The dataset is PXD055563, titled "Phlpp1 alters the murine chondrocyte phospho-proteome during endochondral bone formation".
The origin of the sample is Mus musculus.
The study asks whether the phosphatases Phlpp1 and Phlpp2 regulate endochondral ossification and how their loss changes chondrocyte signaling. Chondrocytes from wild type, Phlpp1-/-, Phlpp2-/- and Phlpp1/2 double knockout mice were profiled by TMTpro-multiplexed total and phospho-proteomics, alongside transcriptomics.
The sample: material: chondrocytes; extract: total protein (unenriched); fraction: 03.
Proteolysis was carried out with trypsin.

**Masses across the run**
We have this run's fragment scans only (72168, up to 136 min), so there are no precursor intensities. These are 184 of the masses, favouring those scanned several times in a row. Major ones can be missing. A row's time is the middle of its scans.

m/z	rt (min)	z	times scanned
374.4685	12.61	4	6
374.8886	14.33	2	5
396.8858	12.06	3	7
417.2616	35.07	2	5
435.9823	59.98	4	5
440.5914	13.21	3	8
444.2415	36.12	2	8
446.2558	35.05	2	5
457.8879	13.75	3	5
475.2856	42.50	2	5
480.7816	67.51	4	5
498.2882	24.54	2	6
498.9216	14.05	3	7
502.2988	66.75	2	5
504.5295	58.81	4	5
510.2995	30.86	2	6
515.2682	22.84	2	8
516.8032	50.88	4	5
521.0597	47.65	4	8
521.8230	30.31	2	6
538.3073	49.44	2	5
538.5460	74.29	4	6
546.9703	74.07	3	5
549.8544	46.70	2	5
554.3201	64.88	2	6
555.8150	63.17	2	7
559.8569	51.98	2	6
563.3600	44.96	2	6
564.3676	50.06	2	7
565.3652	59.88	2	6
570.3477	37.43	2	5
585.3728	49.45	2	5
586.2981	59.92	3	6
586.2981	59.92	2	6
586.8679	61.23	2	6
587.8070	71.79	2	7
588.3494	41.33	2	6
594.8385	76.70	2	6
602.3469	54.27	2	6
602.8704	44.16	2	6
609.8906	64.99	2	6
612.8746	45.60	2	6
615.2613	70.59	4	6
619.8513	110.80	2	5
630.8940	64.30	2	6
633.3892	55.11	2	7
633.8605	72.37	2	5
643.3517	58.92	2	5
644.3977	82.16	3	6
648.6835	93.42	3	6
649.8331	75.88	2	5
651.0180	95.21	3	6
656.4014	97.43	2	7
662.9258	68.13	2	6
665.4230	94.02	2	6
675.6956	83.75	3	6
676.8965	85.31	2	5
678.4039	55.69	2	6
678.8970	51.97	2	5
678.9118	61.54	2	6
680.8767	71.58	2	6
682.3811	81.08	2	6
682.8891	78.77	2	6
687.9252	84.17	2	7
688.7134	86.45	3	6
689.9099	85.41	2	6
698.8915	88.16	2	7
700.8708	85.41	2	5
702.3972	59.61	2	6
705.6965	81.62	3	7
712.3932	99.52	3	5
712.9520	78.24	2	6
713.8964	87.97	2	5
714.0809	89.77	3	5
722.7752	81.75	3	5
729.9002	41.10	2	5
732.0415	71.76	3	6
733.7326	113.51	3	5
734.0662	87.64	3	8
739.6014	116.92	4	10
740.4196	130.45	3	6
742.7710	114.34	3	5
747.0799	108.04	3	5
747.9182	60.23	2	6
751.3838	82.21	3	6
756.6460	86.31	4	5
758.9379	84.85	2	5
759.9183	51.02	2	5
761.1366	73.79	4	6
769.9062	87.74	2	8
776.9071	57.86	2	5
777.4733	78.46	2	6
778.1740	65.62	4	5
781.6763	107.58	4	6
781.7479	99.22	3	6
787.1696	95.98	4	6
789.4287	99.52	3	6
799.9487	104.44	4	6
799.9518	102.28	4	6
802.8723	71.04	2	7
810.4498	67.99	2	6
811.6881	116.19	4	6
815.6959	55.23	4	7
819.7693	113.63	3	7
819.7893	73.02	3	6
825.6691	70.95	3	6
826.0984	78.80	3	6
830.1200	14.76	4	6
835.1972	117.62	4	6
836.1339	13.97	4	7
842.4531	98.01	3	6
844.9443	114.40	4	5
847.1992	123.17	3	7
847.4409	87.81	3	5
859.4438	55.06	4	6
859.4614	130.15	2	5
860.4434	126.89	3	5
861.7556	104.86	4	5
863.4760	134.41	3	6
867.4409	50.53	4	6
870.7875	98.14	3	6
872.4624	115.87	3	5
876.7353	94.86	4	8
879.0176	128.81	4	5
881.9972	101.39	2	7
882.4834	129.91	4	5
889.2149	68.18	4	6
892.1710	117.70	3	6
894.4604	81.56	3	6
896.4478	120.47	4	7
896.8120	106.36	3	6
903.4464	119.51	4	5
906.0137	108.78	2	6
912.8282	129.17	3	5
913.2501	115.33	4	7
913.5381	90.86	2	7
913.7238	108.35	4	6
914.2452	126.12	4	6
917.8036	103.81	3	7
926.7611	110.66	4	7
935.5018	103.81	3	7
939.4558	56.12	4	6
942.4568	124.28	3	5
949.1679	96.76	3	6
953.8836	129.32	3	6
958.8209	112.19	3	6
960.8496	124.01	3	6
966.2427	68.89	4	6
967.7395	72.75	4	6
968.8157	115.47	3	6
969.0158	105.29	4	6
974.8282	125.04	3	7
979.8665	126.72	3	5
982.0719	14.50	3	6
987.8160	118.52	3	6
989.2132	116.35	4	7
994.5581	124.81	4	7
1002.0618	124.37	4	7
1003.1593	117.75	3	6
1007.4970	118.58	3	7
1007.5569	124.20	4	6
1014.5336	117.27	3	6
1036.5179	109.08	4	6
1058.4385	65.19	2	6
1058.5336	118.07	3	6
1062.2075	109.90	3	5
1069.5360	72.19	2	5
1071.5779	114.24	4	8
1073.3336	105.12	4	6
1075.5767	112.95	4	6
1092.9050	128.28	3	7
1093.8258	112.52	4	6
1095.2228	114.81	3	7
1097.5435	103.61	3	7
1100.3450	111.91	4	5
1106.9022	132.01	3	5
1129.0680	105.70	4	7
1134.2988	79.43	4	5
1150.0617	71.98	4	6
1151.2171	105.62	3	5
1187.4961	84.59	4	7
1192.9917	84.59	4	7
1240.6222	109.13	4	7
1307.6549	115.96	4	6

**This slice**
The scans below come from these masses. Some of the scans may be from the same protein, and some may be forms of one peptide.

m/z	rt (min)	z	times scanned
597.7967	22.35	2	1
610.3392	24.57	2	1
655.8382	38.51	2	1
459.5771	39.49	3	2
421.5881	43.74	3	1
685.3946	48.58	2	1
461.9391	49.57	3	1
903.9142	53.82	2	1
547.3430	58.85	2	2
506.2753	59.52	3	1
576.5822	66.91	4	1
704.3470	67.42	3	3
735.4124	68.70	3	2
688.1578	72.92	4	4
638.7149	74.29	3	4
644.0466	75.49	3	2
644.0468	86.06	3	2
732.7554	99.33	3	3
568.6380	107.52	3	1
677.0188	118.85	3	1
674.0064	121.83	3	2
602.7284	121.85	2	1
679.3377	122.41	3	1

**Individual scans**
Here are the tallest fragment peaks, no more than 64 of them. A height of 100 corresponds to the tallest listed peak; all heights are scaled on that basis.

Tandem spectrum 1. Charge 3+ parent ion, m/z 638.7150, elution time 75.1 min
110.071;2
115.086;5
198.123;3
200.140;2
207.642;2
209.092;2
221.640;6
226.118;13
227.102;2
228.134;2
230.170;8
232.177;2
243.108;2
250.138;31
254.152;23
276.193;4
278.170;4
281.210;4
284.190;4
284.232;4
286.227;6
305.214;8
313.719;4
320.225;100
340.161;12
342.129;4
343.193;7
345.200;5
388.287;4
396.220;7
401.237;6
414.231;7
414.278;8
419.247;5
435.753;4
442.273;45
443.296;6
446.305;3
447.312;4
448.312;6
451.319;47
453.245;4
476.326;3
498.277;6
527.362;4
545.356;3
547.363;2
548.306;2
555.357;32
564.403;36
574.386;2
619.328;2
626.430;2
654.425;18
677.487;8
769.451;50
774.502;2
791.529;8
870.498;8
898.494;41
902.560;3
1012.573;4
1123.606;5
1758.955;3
Peptide call: [TMTpro]-HLVDEPQNLIK[TMTpro]
Match probability: 99%
Source protein: Albumin (ALB, P02769, Bos taurus), a common contaminant
Peak labels: 110.071 [imm(H)], 198.123 [int(PQ-CO)], 200.140 [int(NL-CO)], 209.092 [int(EP-H2O)], 221.640 [b1++], 226.118 [int(PQ)], 227.102 [int(EP)], 228.134 [int(NL)], 243.108 [int(QN)], 305.214 [cleaved tag], 340.161 [int(PQN)], 342.129 [int(DEP)], 414.278 [a1], 442.273 [b1], 451.319 [y1], 453.245 [int(PQNL)], 498.277 [b6++], 527.362 [a2], 555.357 [b2], 564.403 [y2], 619.328 [b8++], 626.430 [a3], 654.425 [b3], 677.487 [y3], 769.451 [b4], 774.502 [y4-NH3], 791.529 [y4], 870.498 [a5], 898.494 [b5], 902.560 [y5-NH3], 1123.606 [b7]

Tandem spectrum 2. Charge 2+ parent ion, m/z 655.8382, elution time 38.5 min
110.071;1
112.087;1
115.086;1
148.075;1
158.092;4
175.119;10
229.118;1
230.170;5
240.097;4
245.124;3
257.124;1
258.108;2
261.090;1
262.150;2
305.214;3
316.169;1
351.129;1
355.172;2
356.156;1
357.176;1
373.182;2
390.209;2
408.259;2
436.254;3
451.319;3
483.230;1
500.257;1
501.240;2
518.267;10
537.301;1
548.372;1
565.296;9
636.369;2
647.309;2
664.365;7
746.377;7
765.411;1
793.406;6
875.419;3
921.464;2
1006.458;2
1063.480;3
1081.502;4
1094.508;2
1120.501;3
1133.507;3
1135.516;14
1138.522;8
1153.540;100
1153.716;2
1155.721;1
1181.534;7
Peptide call: [TMTpro]-MEVEQQSR
Match probability: 99%
Source protein: Unconventional myosin-XVIIIa (Myo18a, Q9JMH9)
Peak labels: 112.087 [imm(R-NH3)], 158.092 [y1-NH3], 175.119 [y1], 245.124 [y2-NH3], 262.150 [y2], 305.214 [cleaved tag], 357.176 [int(VEQ)], 373.182 [y3-NH3], 390.209 [y3], 408.259 [a1], 436.254 [b1], 500.257 [y4-H2O], 501.240 [y4-NH3], 518.267 [y4], 537.301 [a2], 565.296 [b2], 636.369 [a3], 647.309 [y5], 664.365 [b3], 746.377 [y6], 765.411 [a4], 793.406 [b4], 875.419 [y7], 921.464 [b5]

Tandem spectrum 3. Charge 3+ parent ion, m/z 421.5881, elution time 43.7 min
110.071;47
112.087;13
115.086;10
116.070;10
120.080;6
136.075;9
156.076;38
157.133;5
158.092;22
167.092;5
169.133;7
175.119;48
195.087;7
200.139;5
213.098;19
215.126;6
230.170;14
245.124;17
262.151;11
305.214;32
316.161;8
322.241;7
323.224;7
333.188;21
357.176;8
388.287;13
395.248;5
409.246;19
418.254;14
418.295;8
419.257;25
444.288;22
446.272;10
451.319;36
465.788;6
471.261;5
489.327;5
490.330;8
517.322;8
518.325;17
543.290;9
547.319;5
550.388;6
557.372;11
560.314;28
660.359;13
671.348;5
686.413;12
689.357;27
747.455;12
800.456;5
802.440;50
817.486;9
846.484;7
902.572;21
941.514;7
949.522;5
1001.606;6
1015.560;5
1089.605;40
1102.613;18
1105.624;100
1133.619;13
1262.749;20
Peptide call: [TMTpro]-RLENLASR
Match probability: 99%
Source protein: Unconventional myosin-XVIIIa (Myo18a, Q9JMH9)
Peak labels: 112.087 [imm(R-NH3)], 158.092 [y1-NH3], 175.119 [y1], 215.126 [y4-NH3++], 245.124 [y2-NH3], 262.151 [y2], 305.214 [cleaved tag], 316.161 [y3-NH3], 333.188 [y3], 357.176 [int(LEN)], 409.246 [b4++], 446.272 [y4], 465.788 [b5++], 543.290 [y5-NH3], 557.372 [b2-NH3], 560.314 [y5], 671.348 [y6-H2O], 686.413 [b3-NH3], 689.357 [y6], 800.456 [b4-NH3], 802.440 [y7], 817.486 [b4], 1001.606 [b6], 1262.749 [p]

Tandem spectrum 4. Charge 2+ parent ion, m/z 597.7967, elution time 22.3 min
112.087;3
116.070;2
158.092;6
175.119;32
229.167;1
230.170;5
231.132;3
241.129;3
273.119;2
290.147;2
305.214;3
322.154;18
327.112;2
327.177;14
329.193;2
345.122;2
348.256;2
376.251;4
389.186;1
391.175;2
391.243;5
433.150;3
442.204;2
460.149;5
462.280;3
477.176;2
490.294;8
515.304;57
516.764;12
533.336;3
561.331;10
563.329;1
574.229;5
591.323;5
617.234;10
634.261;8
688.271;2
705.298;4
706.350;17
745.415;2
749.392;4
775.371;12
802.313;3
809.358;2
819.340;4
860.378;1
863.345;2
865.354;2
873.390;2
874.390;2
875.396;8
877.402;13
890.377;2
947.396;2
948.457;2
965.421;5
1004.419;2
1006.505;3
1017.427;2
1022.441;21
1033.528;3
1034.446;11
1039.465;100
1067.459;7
Peptide call: [TMTpro]-ANAPSC[Carbamidomethyl]DR
Match probability: 99%
Source protein: Unconventional myosin-XVIIIa (Myo18a, Q9JMH9)
Peak labels: 112.087 [imm(R-NH3)], 158.092 [y1-NH3], 175.119 [y1], 273.119 [y2-NH3], 290.147 [y2], 305.214 [cleaved tag], 327.112 [int(PSC[Carbamidomethyl]-H2O)], 345.122 [int(PSC[Carbamidomethyl])], 348.256 [a1], 376.251 [b1], 433.150 [y3-NH3], 460.149 [int(PSC[Carbamidomethyl]D)], 490.294 [b2], 533.336 [a3], 561.331 [b3], 617.234 [y5-NH3], 634.261 [y5], 688.271 [y6-NH3], 705.298 [y6], 745.415 [b5], 802.313 [y7-NH3], 819.340 [y7]

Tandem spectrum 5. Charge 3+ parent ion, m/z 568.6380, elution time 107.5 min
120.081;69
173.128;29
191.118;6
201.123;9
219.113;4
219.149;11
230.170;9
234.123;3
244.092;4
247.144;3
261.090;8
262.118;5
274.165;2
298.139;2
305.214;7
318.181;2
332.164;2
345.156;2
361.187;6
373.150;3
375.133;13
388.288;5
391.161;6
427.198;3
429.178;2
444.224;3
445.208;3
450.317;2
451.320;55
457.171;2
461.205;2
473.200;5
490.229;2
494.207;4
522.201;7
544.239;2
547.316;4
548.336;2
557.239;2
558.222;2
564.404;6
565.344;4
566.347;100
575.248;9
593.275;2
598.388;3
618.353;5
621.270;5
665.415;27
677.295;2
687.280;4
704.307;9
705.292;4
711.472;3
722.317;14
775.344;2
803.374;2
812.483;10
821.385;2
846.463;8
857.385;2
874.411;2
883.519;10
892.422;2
Peptide call: TVMENFVAFVDK[TMTpro]
Match probability: 99%
Source protein: Albumin (ALB, P02769, Bos taurus), a common contaminant
Peak labels: 120.081 [imm(F)], 173.128 [a2], 191.118 [int(AF-CO)], 201.123 [b2], 219.113 [int(AF)], 219.149 [int(FV-CO)], 234.123 [int(NF-CO)], 244.092 [int(EN)], 247.144 [int(FV)], 261.090 [int(ME)], 262.118 [int(NF)], 305.214 [cleaved tag], 318.181 [int(FVA)], 332.164 [b3], 361.187 [int(NFV)], 373.150 [int(ENF-H2O)], 375.133 [int(MEN)], 391.161 [int(ENF)], 451.320 [y1], 461.205 [b4], 490.229 [int(ENFV)], 522.201 [int(MENF)], 548.336 [y2-H2O], 557.239 [b5-H2O], 558.222 [b5-NH3], 566.347 [y2], 575.248 [b5], 665.415 [y3], 704.307 [b6-H2O], 705.292 [b6-NH3], 722.317 [b6], 803.374 [b7-H2O], 812.483 [y4], 821.385 [b7], 874.411 [b8-H2O], 883.519 [y5], 892.422 [b8]

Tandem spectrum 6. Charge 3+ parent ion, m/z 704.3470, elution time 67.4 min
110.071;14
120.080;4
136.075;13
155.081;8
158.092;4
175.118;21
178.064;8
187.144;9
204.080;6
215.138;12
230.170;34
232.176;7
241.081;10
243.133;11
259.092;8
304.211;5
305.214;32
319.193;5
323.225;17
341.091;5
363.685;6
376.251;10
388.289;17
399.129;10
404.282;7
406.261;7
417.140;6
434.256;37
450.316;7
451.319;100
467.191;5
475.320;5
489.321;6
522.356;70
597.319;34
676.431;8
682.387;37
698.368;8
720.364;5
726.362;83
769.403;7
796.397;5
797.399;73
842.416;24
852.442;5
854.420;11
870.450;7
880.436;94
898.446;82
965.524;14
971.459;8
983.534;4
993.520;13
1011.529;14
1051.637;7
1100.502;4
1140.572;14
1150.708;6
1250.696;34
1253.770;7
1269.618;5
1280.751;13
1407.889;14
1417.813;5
Peptide call: [TMTpro]-EYEATLEEC[Carbamidomethyl]C[Carbamidomethyl]AK[TMTpro]
Match probability: 99%
Source protein: Albumin (ALB, P02769, Bos taurus), a common contaminant
Peak labels: 136.075 [imm(Y)], 187.144 [int(TL-CO)], 215.138 [int(TL)], 241.081 [int(EE-H2O)], 243.133 [int(LE)], 259.092 [int(EE)], 305.214 [cleaved tag], 406.261 [a1], 434.256 [b1], 451.319 [y1], 522.356 [y2], 597.319 [b2], 682.387 [y3], 698.368 [a3], 726.362 [b3], 769.403 [a4], 797.399 [b4], 842.416 [y4], 870.450 [a5], 880.436 [b5-H2O], 898.446 [b5], 971.459 [y5], 983.534 [a6], 993.520 [b6-H2O], 1011.529 [b6], 1100.502 [y6], 1140.572 [b7], 1269.618 [b8]

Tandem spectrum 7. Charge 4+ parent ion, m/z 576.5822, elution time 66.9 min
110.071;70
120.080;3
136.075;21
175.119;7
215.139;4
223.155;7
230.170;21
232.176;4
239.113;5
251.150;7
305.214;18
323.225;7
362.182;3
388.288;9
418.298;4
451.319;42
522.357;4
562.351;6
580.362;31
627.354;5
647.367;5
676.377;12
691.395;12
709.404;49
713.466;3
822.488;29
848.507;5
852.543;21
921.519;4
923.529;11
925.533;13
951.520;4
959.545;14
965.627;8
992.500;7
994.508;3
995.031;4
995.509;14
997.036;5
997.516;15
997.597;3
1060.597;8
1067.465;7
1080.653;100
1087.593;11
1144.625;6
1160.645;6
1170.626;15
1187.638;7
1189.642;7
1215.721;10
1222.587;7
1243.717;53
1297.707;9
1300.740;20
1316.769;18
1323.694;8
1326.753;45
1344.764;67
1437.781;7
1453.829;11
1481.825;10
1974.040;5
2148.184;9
Peptide call: [TMTpro]-K[TMTpro]DLDYTHLEEK[TMTpro]
Match probability: 99%
Source protein: Early endosome antigen 1 (Eea1, Q8BL66)
Peak labels: 110.071 [imm(H)], 136.075 [imm(Y)], 223.155 [int(HL-CO)], 239.113 [int(TH)], 251.150 [int(HL)], 305.214 [cleaved tag], 451.319 [y1], 562.351 [y2-H2O], 580.362 [y2], 691.395 [y3-H2O], 709.404 [y3], 822.488 [y4], 852.543 [b2], 959.545 [y5], 965.627 [b3], 1060.597 [y6], 1080.653 [b4], 1215.721 [a5], 1243.717 [b5], 1316.769 [a6], 1326.753 [b6-H2O], 1344.764 [b6], 1453.829 [a7], 1481.825 [b7]

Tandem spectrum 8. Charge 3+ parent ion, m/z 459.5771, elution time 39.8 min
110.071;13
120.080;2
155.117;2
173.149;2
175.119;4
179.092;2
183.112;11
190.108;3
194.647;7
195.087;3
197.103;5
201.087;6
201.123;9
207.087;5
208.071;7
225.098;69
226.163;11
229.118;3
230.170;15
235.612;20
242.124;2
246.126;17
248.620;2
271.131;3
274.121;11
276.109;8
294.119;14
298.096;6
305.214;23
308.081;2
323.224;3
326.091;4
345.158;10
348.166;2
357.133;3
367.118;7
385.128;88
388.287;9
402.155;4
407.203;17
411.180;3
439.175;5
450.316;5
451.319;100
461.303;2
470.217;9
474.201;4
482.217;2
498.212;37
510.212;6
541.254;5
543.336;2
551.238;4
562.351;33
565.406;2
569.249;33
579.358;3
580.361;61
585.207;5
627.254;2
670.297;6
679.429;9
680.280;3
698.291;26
Peptide call: SHC[Carbamidomethyl]IAEVEK[TMTpro]
Match probability: 99%
Source protein: Albumin (ALB, P02769, Bos taurus), a common contaminant
Peak labels: 110.071 [imm(H)], 197.103 [a2], 201.087 [int(AE)], 201.123 [int(EV-CO)], 207.087 [b2-H2O], 225.098 [b2], 226.163 [y1++], 229.118 [int(EV)], 246.126 [int(C[Carbamidomethyl]I-CO)], 274.121 [int(C[Carbamidomethyl]I)], 298.096 [int(HC[Carbamidomethyl])], 305.214 [cleaved tag], 345.158 [int(C[Carbamidomethyl]IA)], 357.133 [a3], 367.118 [b3-H2O], 385.128 [b3], 411.180 [int(HC[Carbamidomethyl]I)], 451.319 [y1], 470.217 [a4], 474.201 [int(C[Carbamidomethyl]IAE)], 482.217 [int(HC[Carbamidomethyl]IA)], 498.212 [b4], 541.254 [a5], 551.238 [b5-H2O], 562.351 [y2-H2O], 569.249 [b5], 580.361 [y2], 670.297 [a6], 679.429 [y3], 680.280 [b6-H2O], 698.291 [b6]

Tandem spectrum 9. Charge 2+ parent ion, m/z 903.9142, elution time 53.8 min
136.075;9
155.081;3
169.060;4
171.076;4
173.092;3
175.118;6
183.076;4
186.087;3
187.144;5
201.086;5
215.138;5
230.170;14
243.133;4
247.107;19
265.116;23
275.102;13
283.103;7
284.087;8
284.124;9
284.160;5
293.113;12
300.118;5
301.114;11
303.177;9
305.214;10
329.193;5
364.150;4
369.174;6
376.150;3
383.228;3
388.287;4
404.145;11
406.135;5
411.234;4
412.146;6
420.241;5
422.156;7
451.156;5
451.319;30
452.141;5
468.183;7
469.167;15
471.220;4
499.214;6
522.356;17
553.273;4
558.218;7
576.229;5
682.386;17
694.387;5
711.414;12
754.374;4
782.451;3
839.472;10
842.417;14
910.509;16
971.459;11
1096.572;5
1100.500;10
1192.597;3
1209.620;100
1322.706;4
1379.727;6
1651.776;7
Compared with scan 6, the neutral mass is about 304.21 Da lighter. Recurring here: scan 6's y1, y2, y3, y4, y5 and y6. Moved by the same mass: that scan's b2 to 293.113, b3 to 422.156.
Peptide call: EYEATLEEC[Carbamidomethyl]C[Carbamidomethyl]AK[TMTpro]
Match probability: 99%
Source protein: Albumin (ALB, P02769, Bos taurus), a common contaminant
Peak labels: 136.075 [imm(Y)], 265.116 [a2], 275.102 [b2-H2O], 293.113 [b2], 305.214 [cleaved tag], 364.150 [int(YEA)], 404.145 [b3-H2O], 422.156 [b3], 451.319 [y1], 522.356 [y2], 576.229 [b5-H2O], 682.386 [y3], 842.417 [y4], 971.459 [y5], 1100.500 [y6]

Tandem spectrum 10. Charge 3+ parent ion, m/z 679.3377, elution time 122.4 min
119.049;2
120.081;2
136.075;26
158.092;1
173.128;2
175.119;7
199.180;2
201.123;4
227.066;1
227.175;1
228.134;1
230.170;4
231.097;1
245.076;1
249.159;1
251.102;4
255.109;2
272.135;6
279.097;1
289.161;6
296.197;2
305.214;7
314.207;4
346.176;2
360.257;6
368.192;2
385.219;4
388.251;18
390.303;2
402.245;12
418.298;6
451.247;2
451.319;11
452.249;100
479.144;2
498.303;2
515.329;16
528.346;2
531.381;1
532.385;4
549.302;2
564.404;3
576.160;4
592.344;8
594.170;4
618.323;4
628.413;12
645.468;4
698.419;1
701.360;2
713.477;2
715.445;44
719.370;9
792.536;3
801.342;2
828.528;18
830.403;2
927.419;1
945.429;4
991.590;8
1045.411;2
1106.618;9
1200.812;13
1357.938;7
Peptide call: [TMTpro]-M[Oxidation]PC[Trioxidation]TEDYLSLILNR
Match probability: 85%
Source protein: Albumin (ALB, P02769, Bos taurus), a common contaminant
Peak labels: 136.075 [imm(Y)], 158.092 [y1-NH3], 173.128 [int(LS-CO)], 175.119 [y1], 199.180 [int(LI-CO)], 201.123 [int(LS)], 227.066 [int(ED-H2O)], 227.175 [int(LI)], 228.134 [int(LN)], 231.097 [int(TE)], 245.076 [int(ED)], 251.102 [int(DY-CO)], 272.135 [y2-NH3], 279.097 [int(DY)], 289.161 [y2], 296.197 [int(LSL-H2O)], 305.214 [cleaved tag], 314.207 [int(LSL)], 385.219 [y3-NH3], 402.245 [y3], 452.249 [b1], 479.144 [int(PC[Trioxidation]TE)], 498.303 [y4-NH3], 515.329 [y4], 549.302 [b2], 594.170 [int(PC[Trioxidation]TED)], 628.413 [y5], 698.419 [y6-NH3], 715.445 [y6], 801.342 [b4], 828.528 [y7], 991.590 [y8], 1045.411 [b6], 1106.618 [y9]

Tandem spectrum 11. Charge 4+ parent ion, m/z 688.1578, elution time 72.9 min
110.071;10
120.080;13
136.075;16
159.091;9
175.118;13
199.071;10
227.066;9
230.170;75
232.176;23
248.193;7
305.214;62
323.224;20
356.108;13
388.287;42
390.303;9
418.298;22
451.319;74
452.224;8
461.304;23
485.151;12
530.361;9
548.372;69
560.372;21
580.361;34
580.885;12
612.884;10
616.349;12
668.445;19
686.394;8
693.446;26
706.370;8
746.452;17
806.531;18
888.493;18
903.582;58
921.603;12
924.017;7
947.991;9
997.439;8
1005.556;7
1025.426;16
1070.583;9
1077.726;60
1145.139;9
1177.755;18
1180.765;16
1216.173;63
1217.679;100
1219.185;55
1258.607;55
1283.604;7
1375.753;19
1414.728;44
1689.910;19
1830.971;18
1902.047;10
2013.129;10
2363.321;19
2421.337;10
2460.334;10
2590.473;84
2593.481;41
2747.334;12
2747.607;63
Peptide call: [TMTpro]-LK[TMTpro]EC[Carbamidomethyl]C[Carbamidomethyl]DK[TMTpro]PLLEK[TMTpro]
Match probability: 99%
Source protein: Albumin (ALB, P02769, Bos taurus), a common contaminant
Peak labels: 305.214 [cleaved tag], 390.303 [a1], 418.298 [b1], 451.319 [y1], 580.361 [y2], 616.349 [b7+++], 668.445 [y6++], 686.394 [b9+++], 693.446 [y3], 806.531 [y4], 903.582 [y5], 924.017 [b7++], 1414.728 [b6]

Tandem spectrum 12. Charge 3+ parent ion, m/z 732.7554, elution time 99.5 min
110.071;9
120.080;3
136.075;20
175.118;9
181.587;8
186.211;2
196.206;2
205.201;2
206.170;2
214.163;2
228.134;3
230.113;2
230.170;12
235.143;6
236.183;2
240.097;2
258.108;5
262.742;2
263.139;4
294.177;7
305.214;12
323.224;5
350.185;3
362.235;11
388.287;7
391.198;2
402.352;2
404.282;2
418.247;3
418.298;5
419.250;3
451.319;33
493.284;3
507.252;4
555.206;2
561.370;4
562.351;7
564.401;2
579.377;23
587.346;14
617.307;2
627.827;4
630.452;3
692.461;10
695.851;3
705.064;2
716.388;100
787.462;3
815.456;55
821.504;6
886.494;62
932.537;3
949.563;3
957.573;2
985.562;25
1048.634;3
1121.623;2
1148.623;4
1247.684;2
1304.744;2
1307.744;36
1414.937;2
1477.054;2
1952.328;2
Peptide call: [TMTpro]-GPQEVAVYVQEIQK[TMTpro]
Match probability: 99%
Source protein: Early endosome antigen 1 (Eea1, Q8BL66)
Peak labels: 136.075 [imm(Y)], 228.134 [int(VQ)], 230.113 [int(QE-CO)], 235.143 [int(VY-CO)], 240.097 [int(QE-H2O)], 258.108 [int(QE)], 263.139 [int(VY)], 305.214 [cleaved tag], 362.235 [b1], 391.198 [int(YVQ)], 451.319 [y1], 561.370 [y2-H2O], 562.351 [y2-NH3], 579.377 [y2], 587.346 [b3], 692.461 [y3], 716.388 [b4], 787.462 [a5], 815.456 [b5], 821.504 [y4], 886.494 [b6], 932.537 [y5-NH3], 949.563 [y5], 957.573 [a7], 985.562 [b7], 1048.634 [y6], 1148.623 [b8], 1247.684 [b9]

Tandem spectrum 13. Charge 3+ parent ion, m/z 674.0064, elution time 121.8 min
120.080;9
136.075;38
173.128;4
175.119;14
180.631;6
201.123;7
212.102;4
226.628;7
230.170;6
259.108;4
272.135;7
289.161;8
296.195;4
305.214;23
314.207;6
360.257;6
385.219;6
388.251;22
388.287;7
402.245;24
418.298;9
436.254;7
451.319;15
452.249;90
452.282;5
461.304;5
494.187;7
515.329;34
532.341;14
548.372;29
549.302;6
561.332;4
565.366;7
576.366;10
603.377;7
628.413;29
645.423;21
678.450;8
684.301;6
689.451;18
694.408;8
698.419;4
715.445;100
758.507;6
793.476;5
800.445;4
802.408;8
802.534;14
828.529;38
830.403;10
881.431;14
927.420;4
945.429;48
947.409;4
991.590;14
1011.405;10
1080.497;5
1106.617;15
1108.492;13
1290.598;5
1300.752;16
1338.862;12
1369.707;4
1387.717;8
Relative to scan 10, the neutral mass is about 15.99 Da lighter. The peaks in common include that scan's y2, y3, y4, y5, y6, y7, y8 and y9. Shifted by that mass: that scan's b1 to 436.254.
Peptide call: [TMTpro]-MPC[Trioxidation]TEDYLSLILNR
Match probability: 85%
Source protein: Albumin (ALB, P02769, Bos taurus), a common contaminant
Peak labels: 136.075 [imm(Y)], 175.119 [y1], 272.135 [y2-NH3], 289.161 [y2], 296.195 [int(LSL-H2O)], 305.214 [cleaved tag], 314.207 [int(LSL)], 385.219 [y3-NH3], 402.245 [y3], 436.254 [b1], 515.329 [y4], 628.413 [y5], 684.301 [b3], 698.419 [y6-NH3], 715.445 [y6], 828.529 [y7], 991.590 [y8], 1011.405 [b6-H2O], 1106.617 [y9]

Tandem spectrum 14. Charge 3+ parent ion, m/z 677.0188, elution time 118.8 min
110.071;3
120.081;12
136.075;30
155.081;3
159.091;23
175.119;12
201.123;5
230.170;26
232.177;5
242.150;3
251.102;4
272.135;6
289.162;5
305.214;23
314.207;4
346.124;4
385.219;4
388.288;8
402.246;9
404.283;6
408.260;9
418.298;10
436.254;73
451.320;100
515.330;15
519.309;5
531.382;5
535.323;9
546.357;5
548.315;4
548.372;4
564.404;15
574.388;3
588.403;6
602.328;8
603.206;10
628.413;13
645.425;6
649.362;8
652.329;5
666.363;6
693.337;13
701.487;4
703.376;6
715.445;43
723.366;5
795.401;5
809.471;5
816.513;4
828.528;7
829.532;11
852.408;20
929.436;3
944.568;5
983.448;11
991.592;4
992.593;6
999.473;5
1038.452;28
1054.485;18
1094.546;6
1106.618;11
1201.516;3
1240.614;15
Against scan 13, this peptide measures about 9.04 Da heavier. The peaks in common include scan 13's y2, y3, y4, y5, y6, y7, y8 and y9. Moved by the same mass: that scan's b3 to 693.337.
Peptide call: [TMTpro]-MPC[Carbamidomethyl]TEDYLSLILNR
Match probability: 99%
Source protein: Albumin (ALB, P02769, Bos taurus), a common contaminant
Peak labels: 136.075 [imm(Y)], 175.119 [y1], 272.135 [y2-NH3], 289.162 [y2], 305.214 [cleaved tag], 314.207 [int(LSL)], 346.124 [int(TED)], 385.219 [y3-NH3], 402.246 [y3], 408.260 [a1], 436.254 [b1], 515.330 [y4], 603.206 [int(PC[Carbamidomethyl]TED)], 628.413 [y5], 693.337 [b3], 715.445 [y6], 828.528 [y7], 991.592 [y8], 1038.452 [b6], 1106.618 [y9], 1201.516 [b7]

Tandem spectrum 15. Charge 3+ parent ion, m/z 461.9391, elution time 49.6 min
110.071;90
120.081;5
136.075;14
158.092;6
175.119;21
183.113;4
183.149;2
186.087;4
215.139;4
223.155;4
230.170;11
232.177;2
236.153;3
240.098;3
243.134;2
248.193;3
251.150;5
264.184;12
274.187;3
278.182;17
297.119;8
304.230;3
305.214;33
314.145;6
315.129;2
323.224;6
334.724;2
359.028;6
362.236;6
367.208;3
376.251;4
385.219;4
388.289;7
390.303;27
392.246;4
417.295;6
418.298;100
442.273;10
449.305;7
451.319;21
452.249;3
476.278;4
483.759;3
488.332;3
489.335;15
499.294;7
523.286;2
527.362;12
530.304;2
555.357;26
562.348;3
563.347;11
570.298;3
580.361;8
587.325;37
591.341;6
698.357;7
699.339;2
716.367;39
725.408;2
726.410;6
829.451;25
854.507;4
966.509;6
Peptide call: [TMTpro]-LHLEGQQVR
Match probability: 99%
Source protein: Unconventional myosin-XVIIIa (Myo18a, Q9JMH9)
Peak labels: 110.071 [imm(H)], 158.092 [y1-NH3], 175.119 [y1], 186.087 [int(GQ)], 215.139 [int(LE-CO)], 223.155 [int(HL-CO)], 243.134 [int(LE)], 251.150 [int(HL)], 274.187 [y2], 278.182 [b2++], 297.119 [int(EGQ-H2O)], 305.214 [cleaved tag], 314.145 [int(GQQ)], 315.129 [int(EGQ)], 334.724 [b3++], 385.219 [y3-NH3], 390.303 [a1], 418.298 [b1], 483.759 [y8++], 527.362 [a2], 530.304 [y4], 555.357 [b2], 570.298 [y5-NH3], 587.325 [y5], 698.357 [y6-H2O], 699.339 [y6-NH3], 716.367 [y6], 829.451 [y7], 854.507 [b5], 966.509 [y8]

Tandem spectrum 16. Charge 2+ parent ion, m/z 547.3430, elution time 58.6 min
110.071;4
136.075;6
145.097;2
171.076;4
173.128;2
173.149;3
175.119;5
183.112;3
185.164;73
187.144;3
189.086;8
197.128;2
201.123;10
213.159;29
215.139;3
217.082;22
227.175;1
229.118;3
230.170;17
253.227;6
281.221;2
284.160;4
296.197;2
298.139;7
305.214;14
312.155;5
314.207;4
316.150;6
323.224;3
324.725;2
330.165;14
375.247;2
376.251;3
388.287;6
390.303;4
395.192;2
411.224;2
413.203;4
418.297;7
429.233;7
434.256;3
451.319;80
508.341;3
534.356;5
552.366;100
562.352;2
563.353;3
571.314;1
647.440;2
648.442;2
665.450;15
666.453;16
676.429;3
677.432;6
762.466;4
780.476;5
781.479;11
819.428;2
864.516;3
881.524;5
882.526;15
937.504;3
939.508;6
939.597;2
Peptide call: LVTDLTK[TMTpro]
Match probability: 98%
Source protein: Albumin (ALB, P02769, Bos taurus), a common contaminant
Peak labels: 173.128 [int(VT-CO)], 183.112 [int(VT-H2O)], 185.164 [a2], 187.144 [int(LT-CO)], 189.086 [int(TD-CO)], 197.128 [int(LT-H2O)], 201.123 [int(VT)], 213.159 [b2], 215.139 [int(LT)], 217.082 [int(TD)], 229.118 [int(DL)], 296.197 [b3-H2O], 298.139 [int(VTD-H2O)], 305.214 [cleaved tag], 312.155 [int(TDL-H2O)], 314.207 [b3], 316.150 [int(VTD)], 330.165 [int(TDL)], 411.224 [b4-H2O], 429.233 [b4], 451.319 [y1], 534.356 [y2-H2O], 552.366 [y2], 647.440 [y3-H2O], 665.450 [y3], 762.466 [y4-H2O], 780.476 [y4], 881.524 [y5]

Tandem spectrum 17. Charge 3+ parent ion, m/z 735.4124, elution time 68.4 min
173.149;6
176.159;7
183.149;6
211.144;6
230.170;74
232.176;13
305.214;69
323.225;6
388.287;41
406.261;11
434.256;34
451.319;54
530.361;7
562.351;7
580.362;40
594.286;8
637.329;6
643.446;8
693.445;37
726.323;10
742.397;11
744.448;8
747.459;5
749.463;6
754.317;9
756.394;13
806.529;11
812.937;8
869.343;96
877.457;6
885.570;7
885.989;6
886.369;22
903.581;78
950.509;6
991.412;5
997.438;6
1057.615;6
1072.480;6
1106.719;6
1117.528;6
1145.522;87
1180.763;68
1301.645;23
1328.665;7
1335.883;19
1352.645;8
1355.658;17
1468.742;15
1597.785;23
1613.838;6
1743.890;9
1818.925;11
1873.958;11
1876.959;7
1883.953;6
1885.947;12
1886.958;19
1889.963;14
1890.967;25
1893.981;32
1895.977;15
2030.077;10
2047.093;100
Compared with scan 11, the neutral mass is about 545.39 Da lighter. Shared peaks include scan 11's y1, y2, y3, y4 and y5. Shifted by that mass: scan 11's b6 to 869.343 (b4 here).
Peptide call: [TMTpro]-EC[Carbamidomethyl]C[Carbamidomethyl]DK[TMTpro]PLLEK[TMTpro]
Match probability: 99%
Source protein: Albumin (ALB, P02769, Bos taurus), a common contaminant
Peak labels: 305.214 [cleaved tag], 406.261 [a1], 434.256 [b1], 451.319 [y1], 562.351 [y2-H2O], 580.362 [y2], 594.286 [b2], 643.446 [int(K[TMTpro]PL)], 693.445 [y3], 726.323 [a3], 754.317 [b3], 756.394 [b7++], 806.529 [y4], 812.937 [b8++], 869.343 [b4], 877.457 [b9++], 885.570 [y5-H2O], 885.989 [y9++], 903.581 [y5], 1301.645 [b5], 1335.883 [y6]

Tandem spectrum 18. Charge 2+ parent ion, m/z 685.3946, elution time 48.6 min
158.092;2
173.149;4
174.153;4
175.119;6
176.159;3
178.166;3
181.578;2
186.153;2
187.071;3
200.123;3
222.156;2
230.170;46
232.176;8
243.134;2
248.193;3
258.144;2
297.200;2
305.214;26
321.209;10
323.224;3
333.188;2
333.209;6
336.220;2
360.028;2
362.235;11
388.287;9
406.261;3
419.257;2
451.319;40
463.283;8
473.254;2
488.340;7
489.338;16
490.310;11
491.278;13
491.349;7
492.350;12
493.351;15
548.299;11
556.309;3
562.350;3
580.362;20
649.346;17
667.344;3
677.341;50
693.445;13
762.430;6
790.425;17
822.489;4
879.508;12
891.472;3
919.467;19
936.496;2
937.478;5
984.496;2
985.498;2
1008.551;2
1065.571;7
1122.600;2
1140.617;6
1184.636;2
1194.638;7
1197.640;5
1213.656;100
Peptide call: [TMTpro]-GEGEIEK[TMTpro]
Match probability: 99%
Source protein: Early endosome antigen 1 (Eea1, Q8BL66)
Peak labels: 305.214 [cleaved tag], 362.235 [b1], 451.319 [y1], 463.283 [a2], 491.278 [b2], 548.299 [b3], 562.350 [y2-H2O], 580.362 [y2], 649.346 [a4], 677.341 [b4], 693.445 [y3], 762.430 [a5], 790.425 [b5], 822.489 [y4], 879.508 [y5], 891.472 [a6], 919.467 [b6], 1008.551 [y6]

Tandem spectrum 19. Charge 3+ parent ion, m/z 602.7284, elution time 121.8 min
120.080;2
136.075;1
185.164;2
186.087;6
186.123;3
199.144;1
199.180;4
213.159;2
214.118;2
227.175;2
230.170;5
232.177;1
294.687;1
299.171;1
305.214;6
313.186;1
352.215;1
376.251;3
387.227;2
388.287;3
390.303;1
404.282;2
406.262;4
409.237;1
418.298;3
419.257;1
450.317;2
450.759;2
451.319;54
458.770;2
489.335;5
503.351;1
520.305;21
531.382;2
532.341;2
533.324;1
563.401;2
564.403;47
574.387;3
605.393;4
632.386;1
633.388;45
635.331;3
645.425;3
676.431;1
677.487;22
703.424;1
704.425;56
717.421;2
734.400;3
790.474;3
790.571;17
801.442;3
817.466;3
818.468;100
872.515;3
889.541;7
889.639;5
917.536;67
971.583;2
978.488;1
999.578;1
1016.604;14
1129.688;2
Peptide call: [TMTpro]-TNLANVVLLLK[TMTpro]
Match probability: 99%
Source protein: Pre-mRNA-splicing factor ATP-dependent RNA helicase PRP16 (Dhx38, Q80X98)
Peak labels: 185.164 [int(VL-CO)], 186.087 [int(AN)], 186.123 [int(NV-CO)], 199.144 [int(VV)], 199.180 [int(LL-CO)], 213.159 [int(VL)], 214.118 [int(NV)], 227.175 [int(LL)], 299.171 [int(NLA)], 305.214 [cleaved tag], 313.186 [int(NVV)], 406.262 [b1], 451.319 [y1], 520.305 [b2], 564.403 [y2], 605.393 [a3], 633.388 [b3], 676.431 [a4], 677.487 [y3], 704.425 [b4], 790.474 [a5], 790.571 [y4], 801.442 [b5-NH3], 818.468 [b5], 889.541 [a6], 889.639 [y5], 917.536 [b6], 999.578 [b7-NH3], 1016.604 [b7], 1129.688 [b8]

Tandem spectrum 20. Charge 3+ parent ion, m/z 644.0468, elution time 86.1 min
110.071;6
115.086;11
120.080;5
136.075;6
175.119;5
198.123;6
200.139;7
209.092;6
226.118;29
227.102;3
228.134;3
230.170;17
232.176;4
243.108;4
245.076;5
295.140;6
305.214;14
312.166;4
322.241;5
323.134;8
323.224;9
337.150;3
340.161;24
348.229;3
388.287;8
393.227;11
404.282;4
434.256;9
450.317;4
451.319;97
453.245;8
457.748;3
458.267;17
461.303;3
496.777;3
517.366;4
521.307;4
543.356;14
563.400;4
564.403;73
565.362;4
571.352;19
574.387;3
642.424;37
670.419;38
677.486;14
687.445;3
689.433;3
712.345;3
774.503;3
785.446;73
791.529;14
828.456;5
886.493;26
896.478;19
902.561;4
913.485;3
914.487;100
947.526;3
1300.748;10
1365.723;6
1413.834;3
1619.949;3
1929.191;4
Compared with scan 1, the neutral mass is about 16.00 Da heavier. The peaks in common include that scan's y1, y2, y3 and y4. Shifted by that mass: that scan's b1 to 458.267, b2 to 571.352, b3 to 670.419, b4 to 785.446, b5 to 914.487.
Peptide call: [TMTpro]-H[Oxidation]LVDEPQNLIK[TMTpro]
Match probability: 90%
Source protein: Albumin (ALB, P02769, Bos taurus), a common contaminant
Peak labels: 110.071 [imm(H)], 198.123 [int(PQ-CO)], 200.139 [int(NL-CO)], 209.092 [int(EP-H2O)], 226.118 [int(PQ)], 227.102 [int(EP)], 228.134 [int(NL)], 243.108 [int(QN)], 245.076 [int(DE)], 305.214 [cleaved tag], 340.161 [int(PQN)], 393.227 [b4++], 451.319 [y1], 453.245 [int(PQNL)], 457.748 [b5++], 458.267 [b1], 543.356 [a2], 564.403 [y2], 571.352 [b2], 642.424 [a3], 670.419 [b3], 677.486 [y3], 774.503 [y4-NH3], 785.446 [b4], 791.529 [y4], 886.493 [a5], 896.478 [b5-H2O], 902.561 [y5-NH3], 914.487 [b5]

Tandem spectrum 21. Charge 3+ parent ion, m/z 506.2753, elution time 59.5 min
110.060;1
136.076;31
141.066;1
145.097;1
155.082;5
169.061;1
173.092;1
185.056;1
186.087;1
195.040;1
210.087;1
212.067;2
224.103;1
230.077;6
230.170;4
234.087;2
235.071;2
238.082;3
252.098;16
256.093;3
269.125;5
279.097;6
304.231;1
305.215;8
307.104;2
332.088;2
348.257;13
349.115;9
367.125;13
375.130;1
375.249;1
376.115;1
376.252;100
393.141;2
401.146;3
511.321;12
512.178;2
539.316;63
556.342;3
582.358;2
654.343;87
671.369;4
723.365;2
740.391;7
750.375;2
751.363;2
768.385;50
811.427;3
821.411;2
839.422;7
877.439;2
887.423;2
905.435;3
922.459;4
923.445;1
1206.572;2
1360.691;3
Peptide call: [TMTpro]-DDSPDLPK[TMTpro] with a sodium ion in place of a proton (+21.982 Da); the site is not settled
Match probability: 30%
Source protein: Albumin (ALB, P02769, Bos taurus), a common contaminant, if the peptide is right
Peak labels: 305.215 [cleaved tag]

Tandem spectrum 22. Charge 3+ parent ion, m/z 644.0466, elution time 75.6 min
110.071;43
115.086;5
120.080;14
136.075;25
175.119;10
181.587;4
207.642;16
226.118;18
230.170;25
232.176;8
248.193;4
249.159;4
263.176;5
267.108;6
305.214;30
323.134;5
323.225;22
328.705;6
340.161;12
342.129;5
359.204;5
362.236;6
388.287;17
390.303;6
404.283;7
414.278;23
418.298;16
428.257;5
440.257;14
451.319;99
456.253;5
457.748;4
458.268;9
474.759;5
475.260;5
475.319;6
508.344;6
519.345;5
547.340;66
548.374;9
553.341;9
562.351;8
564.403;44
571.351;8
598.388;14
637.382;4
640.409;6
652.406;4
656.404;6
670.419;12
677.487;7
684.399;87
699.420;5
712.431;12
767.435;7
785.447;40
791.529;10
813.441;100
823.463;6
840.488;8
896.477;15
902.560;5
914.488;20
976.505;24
The same precursor as scan 20, but 11 min earlier. The peaks in common include scan 20's b3, b4, b5, b5++, y1, y2, y3 and y4.
Peptide call: [TMTpro]-H[Oxidation]LVDEPQNLIK[TMTpro]
Match probability: 90%
Source protein: Albumin (ALB, P02769, Bos taurus), a common contaminant
Peak labels: 110.071 [imm(H)], 305.214 [cleaved tag], 340.161 [int(PQN)], 342.129 [int(DEP)], 451.319 [y1], 457.748 [b5++], 458.268 [b1], 553.341 [b2-H2O], 564.403 [y2], 571.351 [b2], 652.406 [b3-H2O], 670.419 [b3], 677.487 [y3], 767.435 [b4-H2O], 785.447 [b4], 791.529 [y4], 896.477 [b5-H2O], 902.560 [y5-NH3], 914.488 [b5]

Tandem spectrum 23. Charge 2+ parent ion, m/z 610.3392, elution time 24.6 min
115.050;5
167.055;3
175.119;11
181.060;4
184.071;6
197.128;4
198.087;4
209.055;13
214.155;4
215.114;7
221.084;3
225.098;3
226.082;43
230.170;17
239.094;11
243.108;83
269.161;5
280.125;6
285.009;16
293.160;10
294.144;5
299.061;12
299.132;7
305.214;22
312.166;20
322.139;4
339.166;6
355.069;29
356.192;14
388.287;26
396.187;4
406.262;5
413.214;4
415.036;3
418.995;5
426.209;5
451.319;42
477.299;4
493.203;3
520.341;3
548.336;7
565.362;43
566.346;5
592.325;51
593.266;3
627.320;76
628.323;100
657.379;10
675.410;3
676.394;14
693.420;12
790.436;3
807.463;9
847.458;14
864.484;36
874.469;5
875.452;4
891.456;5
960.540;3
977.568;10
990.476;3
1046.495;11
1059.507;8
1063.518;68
Peptide call: NQIGNQNK[TMTpro]
Match probability: 99%
Source protein: Early endosome antigen 1 (Eea1, Q8BL66)
Peak labels: 215.114 [a2], 225.098 [b2-H2O], 226.082 [b2-NH3], 243.108 [b2], 305.214 [cleaved tag], 339.166 [b3-NH3], 356.192 [b3], 396.187 [b4-NH3], 413.214 [b4], 451.319 [y1], 548.336 [y2-NH3], 565.362 [y2], 675.410 [y3-H2O], 676.394 [y3-NH3], 693.420 [y3], 790.436 [y4-NH3], 807.463 [y4], 847.458 [y5-NH3], 864.484 [y5], 960.540 [y6-NH3], 977.568 [y6]

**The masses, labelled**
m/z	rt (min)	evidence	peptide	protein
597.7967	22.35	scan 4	[TMTpro]-ANAPSC[Carbamidomethyl]DR	Myo18a
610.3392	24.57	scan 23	NQIGNQNK[TMTpro]	Eea1
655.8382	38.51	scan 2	[TMTpro]-MEVEQQSR	Myo18a
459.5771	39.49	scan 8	SHC[Carbamidomethyl]IAEVEK[TMTpro]	ALB of Bos taurus, a contaminant
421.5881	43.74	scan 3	[TMTpro]-RLENLASR	Myo18a
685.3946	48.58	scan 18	[TMTpro]-GEGEIEK[TMTpro]	Eea1
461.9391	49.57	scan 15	[TMTpro]-LHLEGQQVR	Myo18a
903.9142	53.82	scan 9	EYEATLEEC[Carbamidomethyl]C[Carbamidomethyl]AK[TMTpro]	ALB of Bos taurus, a contaminant
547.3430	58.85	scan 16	LVTDLTK[TMTpro]	ALB of Bos taurus, a contaminant
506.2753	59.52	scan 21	[TMTpro]-DDSPDLPK[TMTpro] and a sodium ion in place of a proton (+21.982 Da), position not fixed by the fragments (only a guess)	ALB of Bos taurus, a contaminant, if the peptide is right
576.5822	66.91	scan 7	[TMTpro]-K[TMTpro]DLDYTHLEEK[TMTpro]	Eea1
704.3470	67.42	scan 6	[TMTpro]-EYEATLEEC[Carbamidomethyl]C[Carbamidomethyl]AK[TMTpro]	ALB of Bos taurus, a contaminant
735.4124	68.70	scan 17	[TMTpro]-EC[Carbamidomethyl]C[Carbamidomethyl]DK[TMTpro]PLLEK[TMTpro]	ALB of Bos taurus, a contaminant
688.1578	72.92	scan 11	[TMTpro]-LK[TMTpro]EC[Carbamidomethyl]C[Carbamidomethyl]DK[TMTpro]PLLEK[TMTpro]	ALB of Bos taurus, a contaminant
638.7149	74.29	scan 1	[TMTpro]-HLVDEPQNLIK[TMTpro]	ALB of Bos taurus, a contaminant
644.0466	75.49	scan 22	[TMTpro]-H[Oxidation]LVDEPQNLIK[TMTpro]	ALB of Bos taurus, a contaminant
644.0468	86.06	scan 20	[TMTpro]-H[Oxidation]LVDEPQNLIK[TMTpro]	ALB of Bos taurus, a contaminant
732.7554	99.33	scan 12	[TMTpro]-GPQEVAVYVQEIQK[TMTpro]	Eea1
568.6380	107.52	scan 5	TVMENFVAFVDK[TMTpro]	ALB of Bos taurus, a contaminant
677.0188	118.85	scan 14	[TMTpro]-MPC[Carbamidomethyl]TEDYLSLILNR	ALB of Bos taurus, a contaminant
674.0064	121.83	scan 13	[TMTpro]-MPC[Trioxidation]TEDYLSLILNR	ALB of Bos taurus, a contaminant
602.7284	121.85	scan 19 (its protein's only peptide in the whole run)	[TMTpro]-TNLANVVLLLK[TMTpro]	Dhx38 (rests on one peptide)
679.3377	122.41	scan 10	[TMTpro]-M[Oxidation]PC[Trioxidation]TEDYLSLILNR	ALB of Bos taurus, a contaminant

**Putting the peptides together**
- Scans 1, 5, 6, 8, 9, 10, 11, 13, 14, 16, 17, 20 and 22: 8 peptides of Albumin (ALB, P02769, Bos taurus), a common contaminant. These scans cover residues 257-263, 298-318, 375-386, 402-412, 469-482 and 569-580 of its 607 residues. Scan 21 may belong here too.
- Scans 2, 3, 4 and 15: 4 peptides of Unconventional myosin-XVIIIa (Myo18a, Q9JMH9). These scans cover residues 399-406, 1393-1400, 1440-1448 and 1836-1843 of its 2050 residues.
- Scans 7, 12, 18 and 23: 4 peptides of Early endosome antigen 1 (Eea1, Q8BL66). These scans cover residues 279-292, 314-324, 1068-1075 and 1302-1308 of its 1411 residues.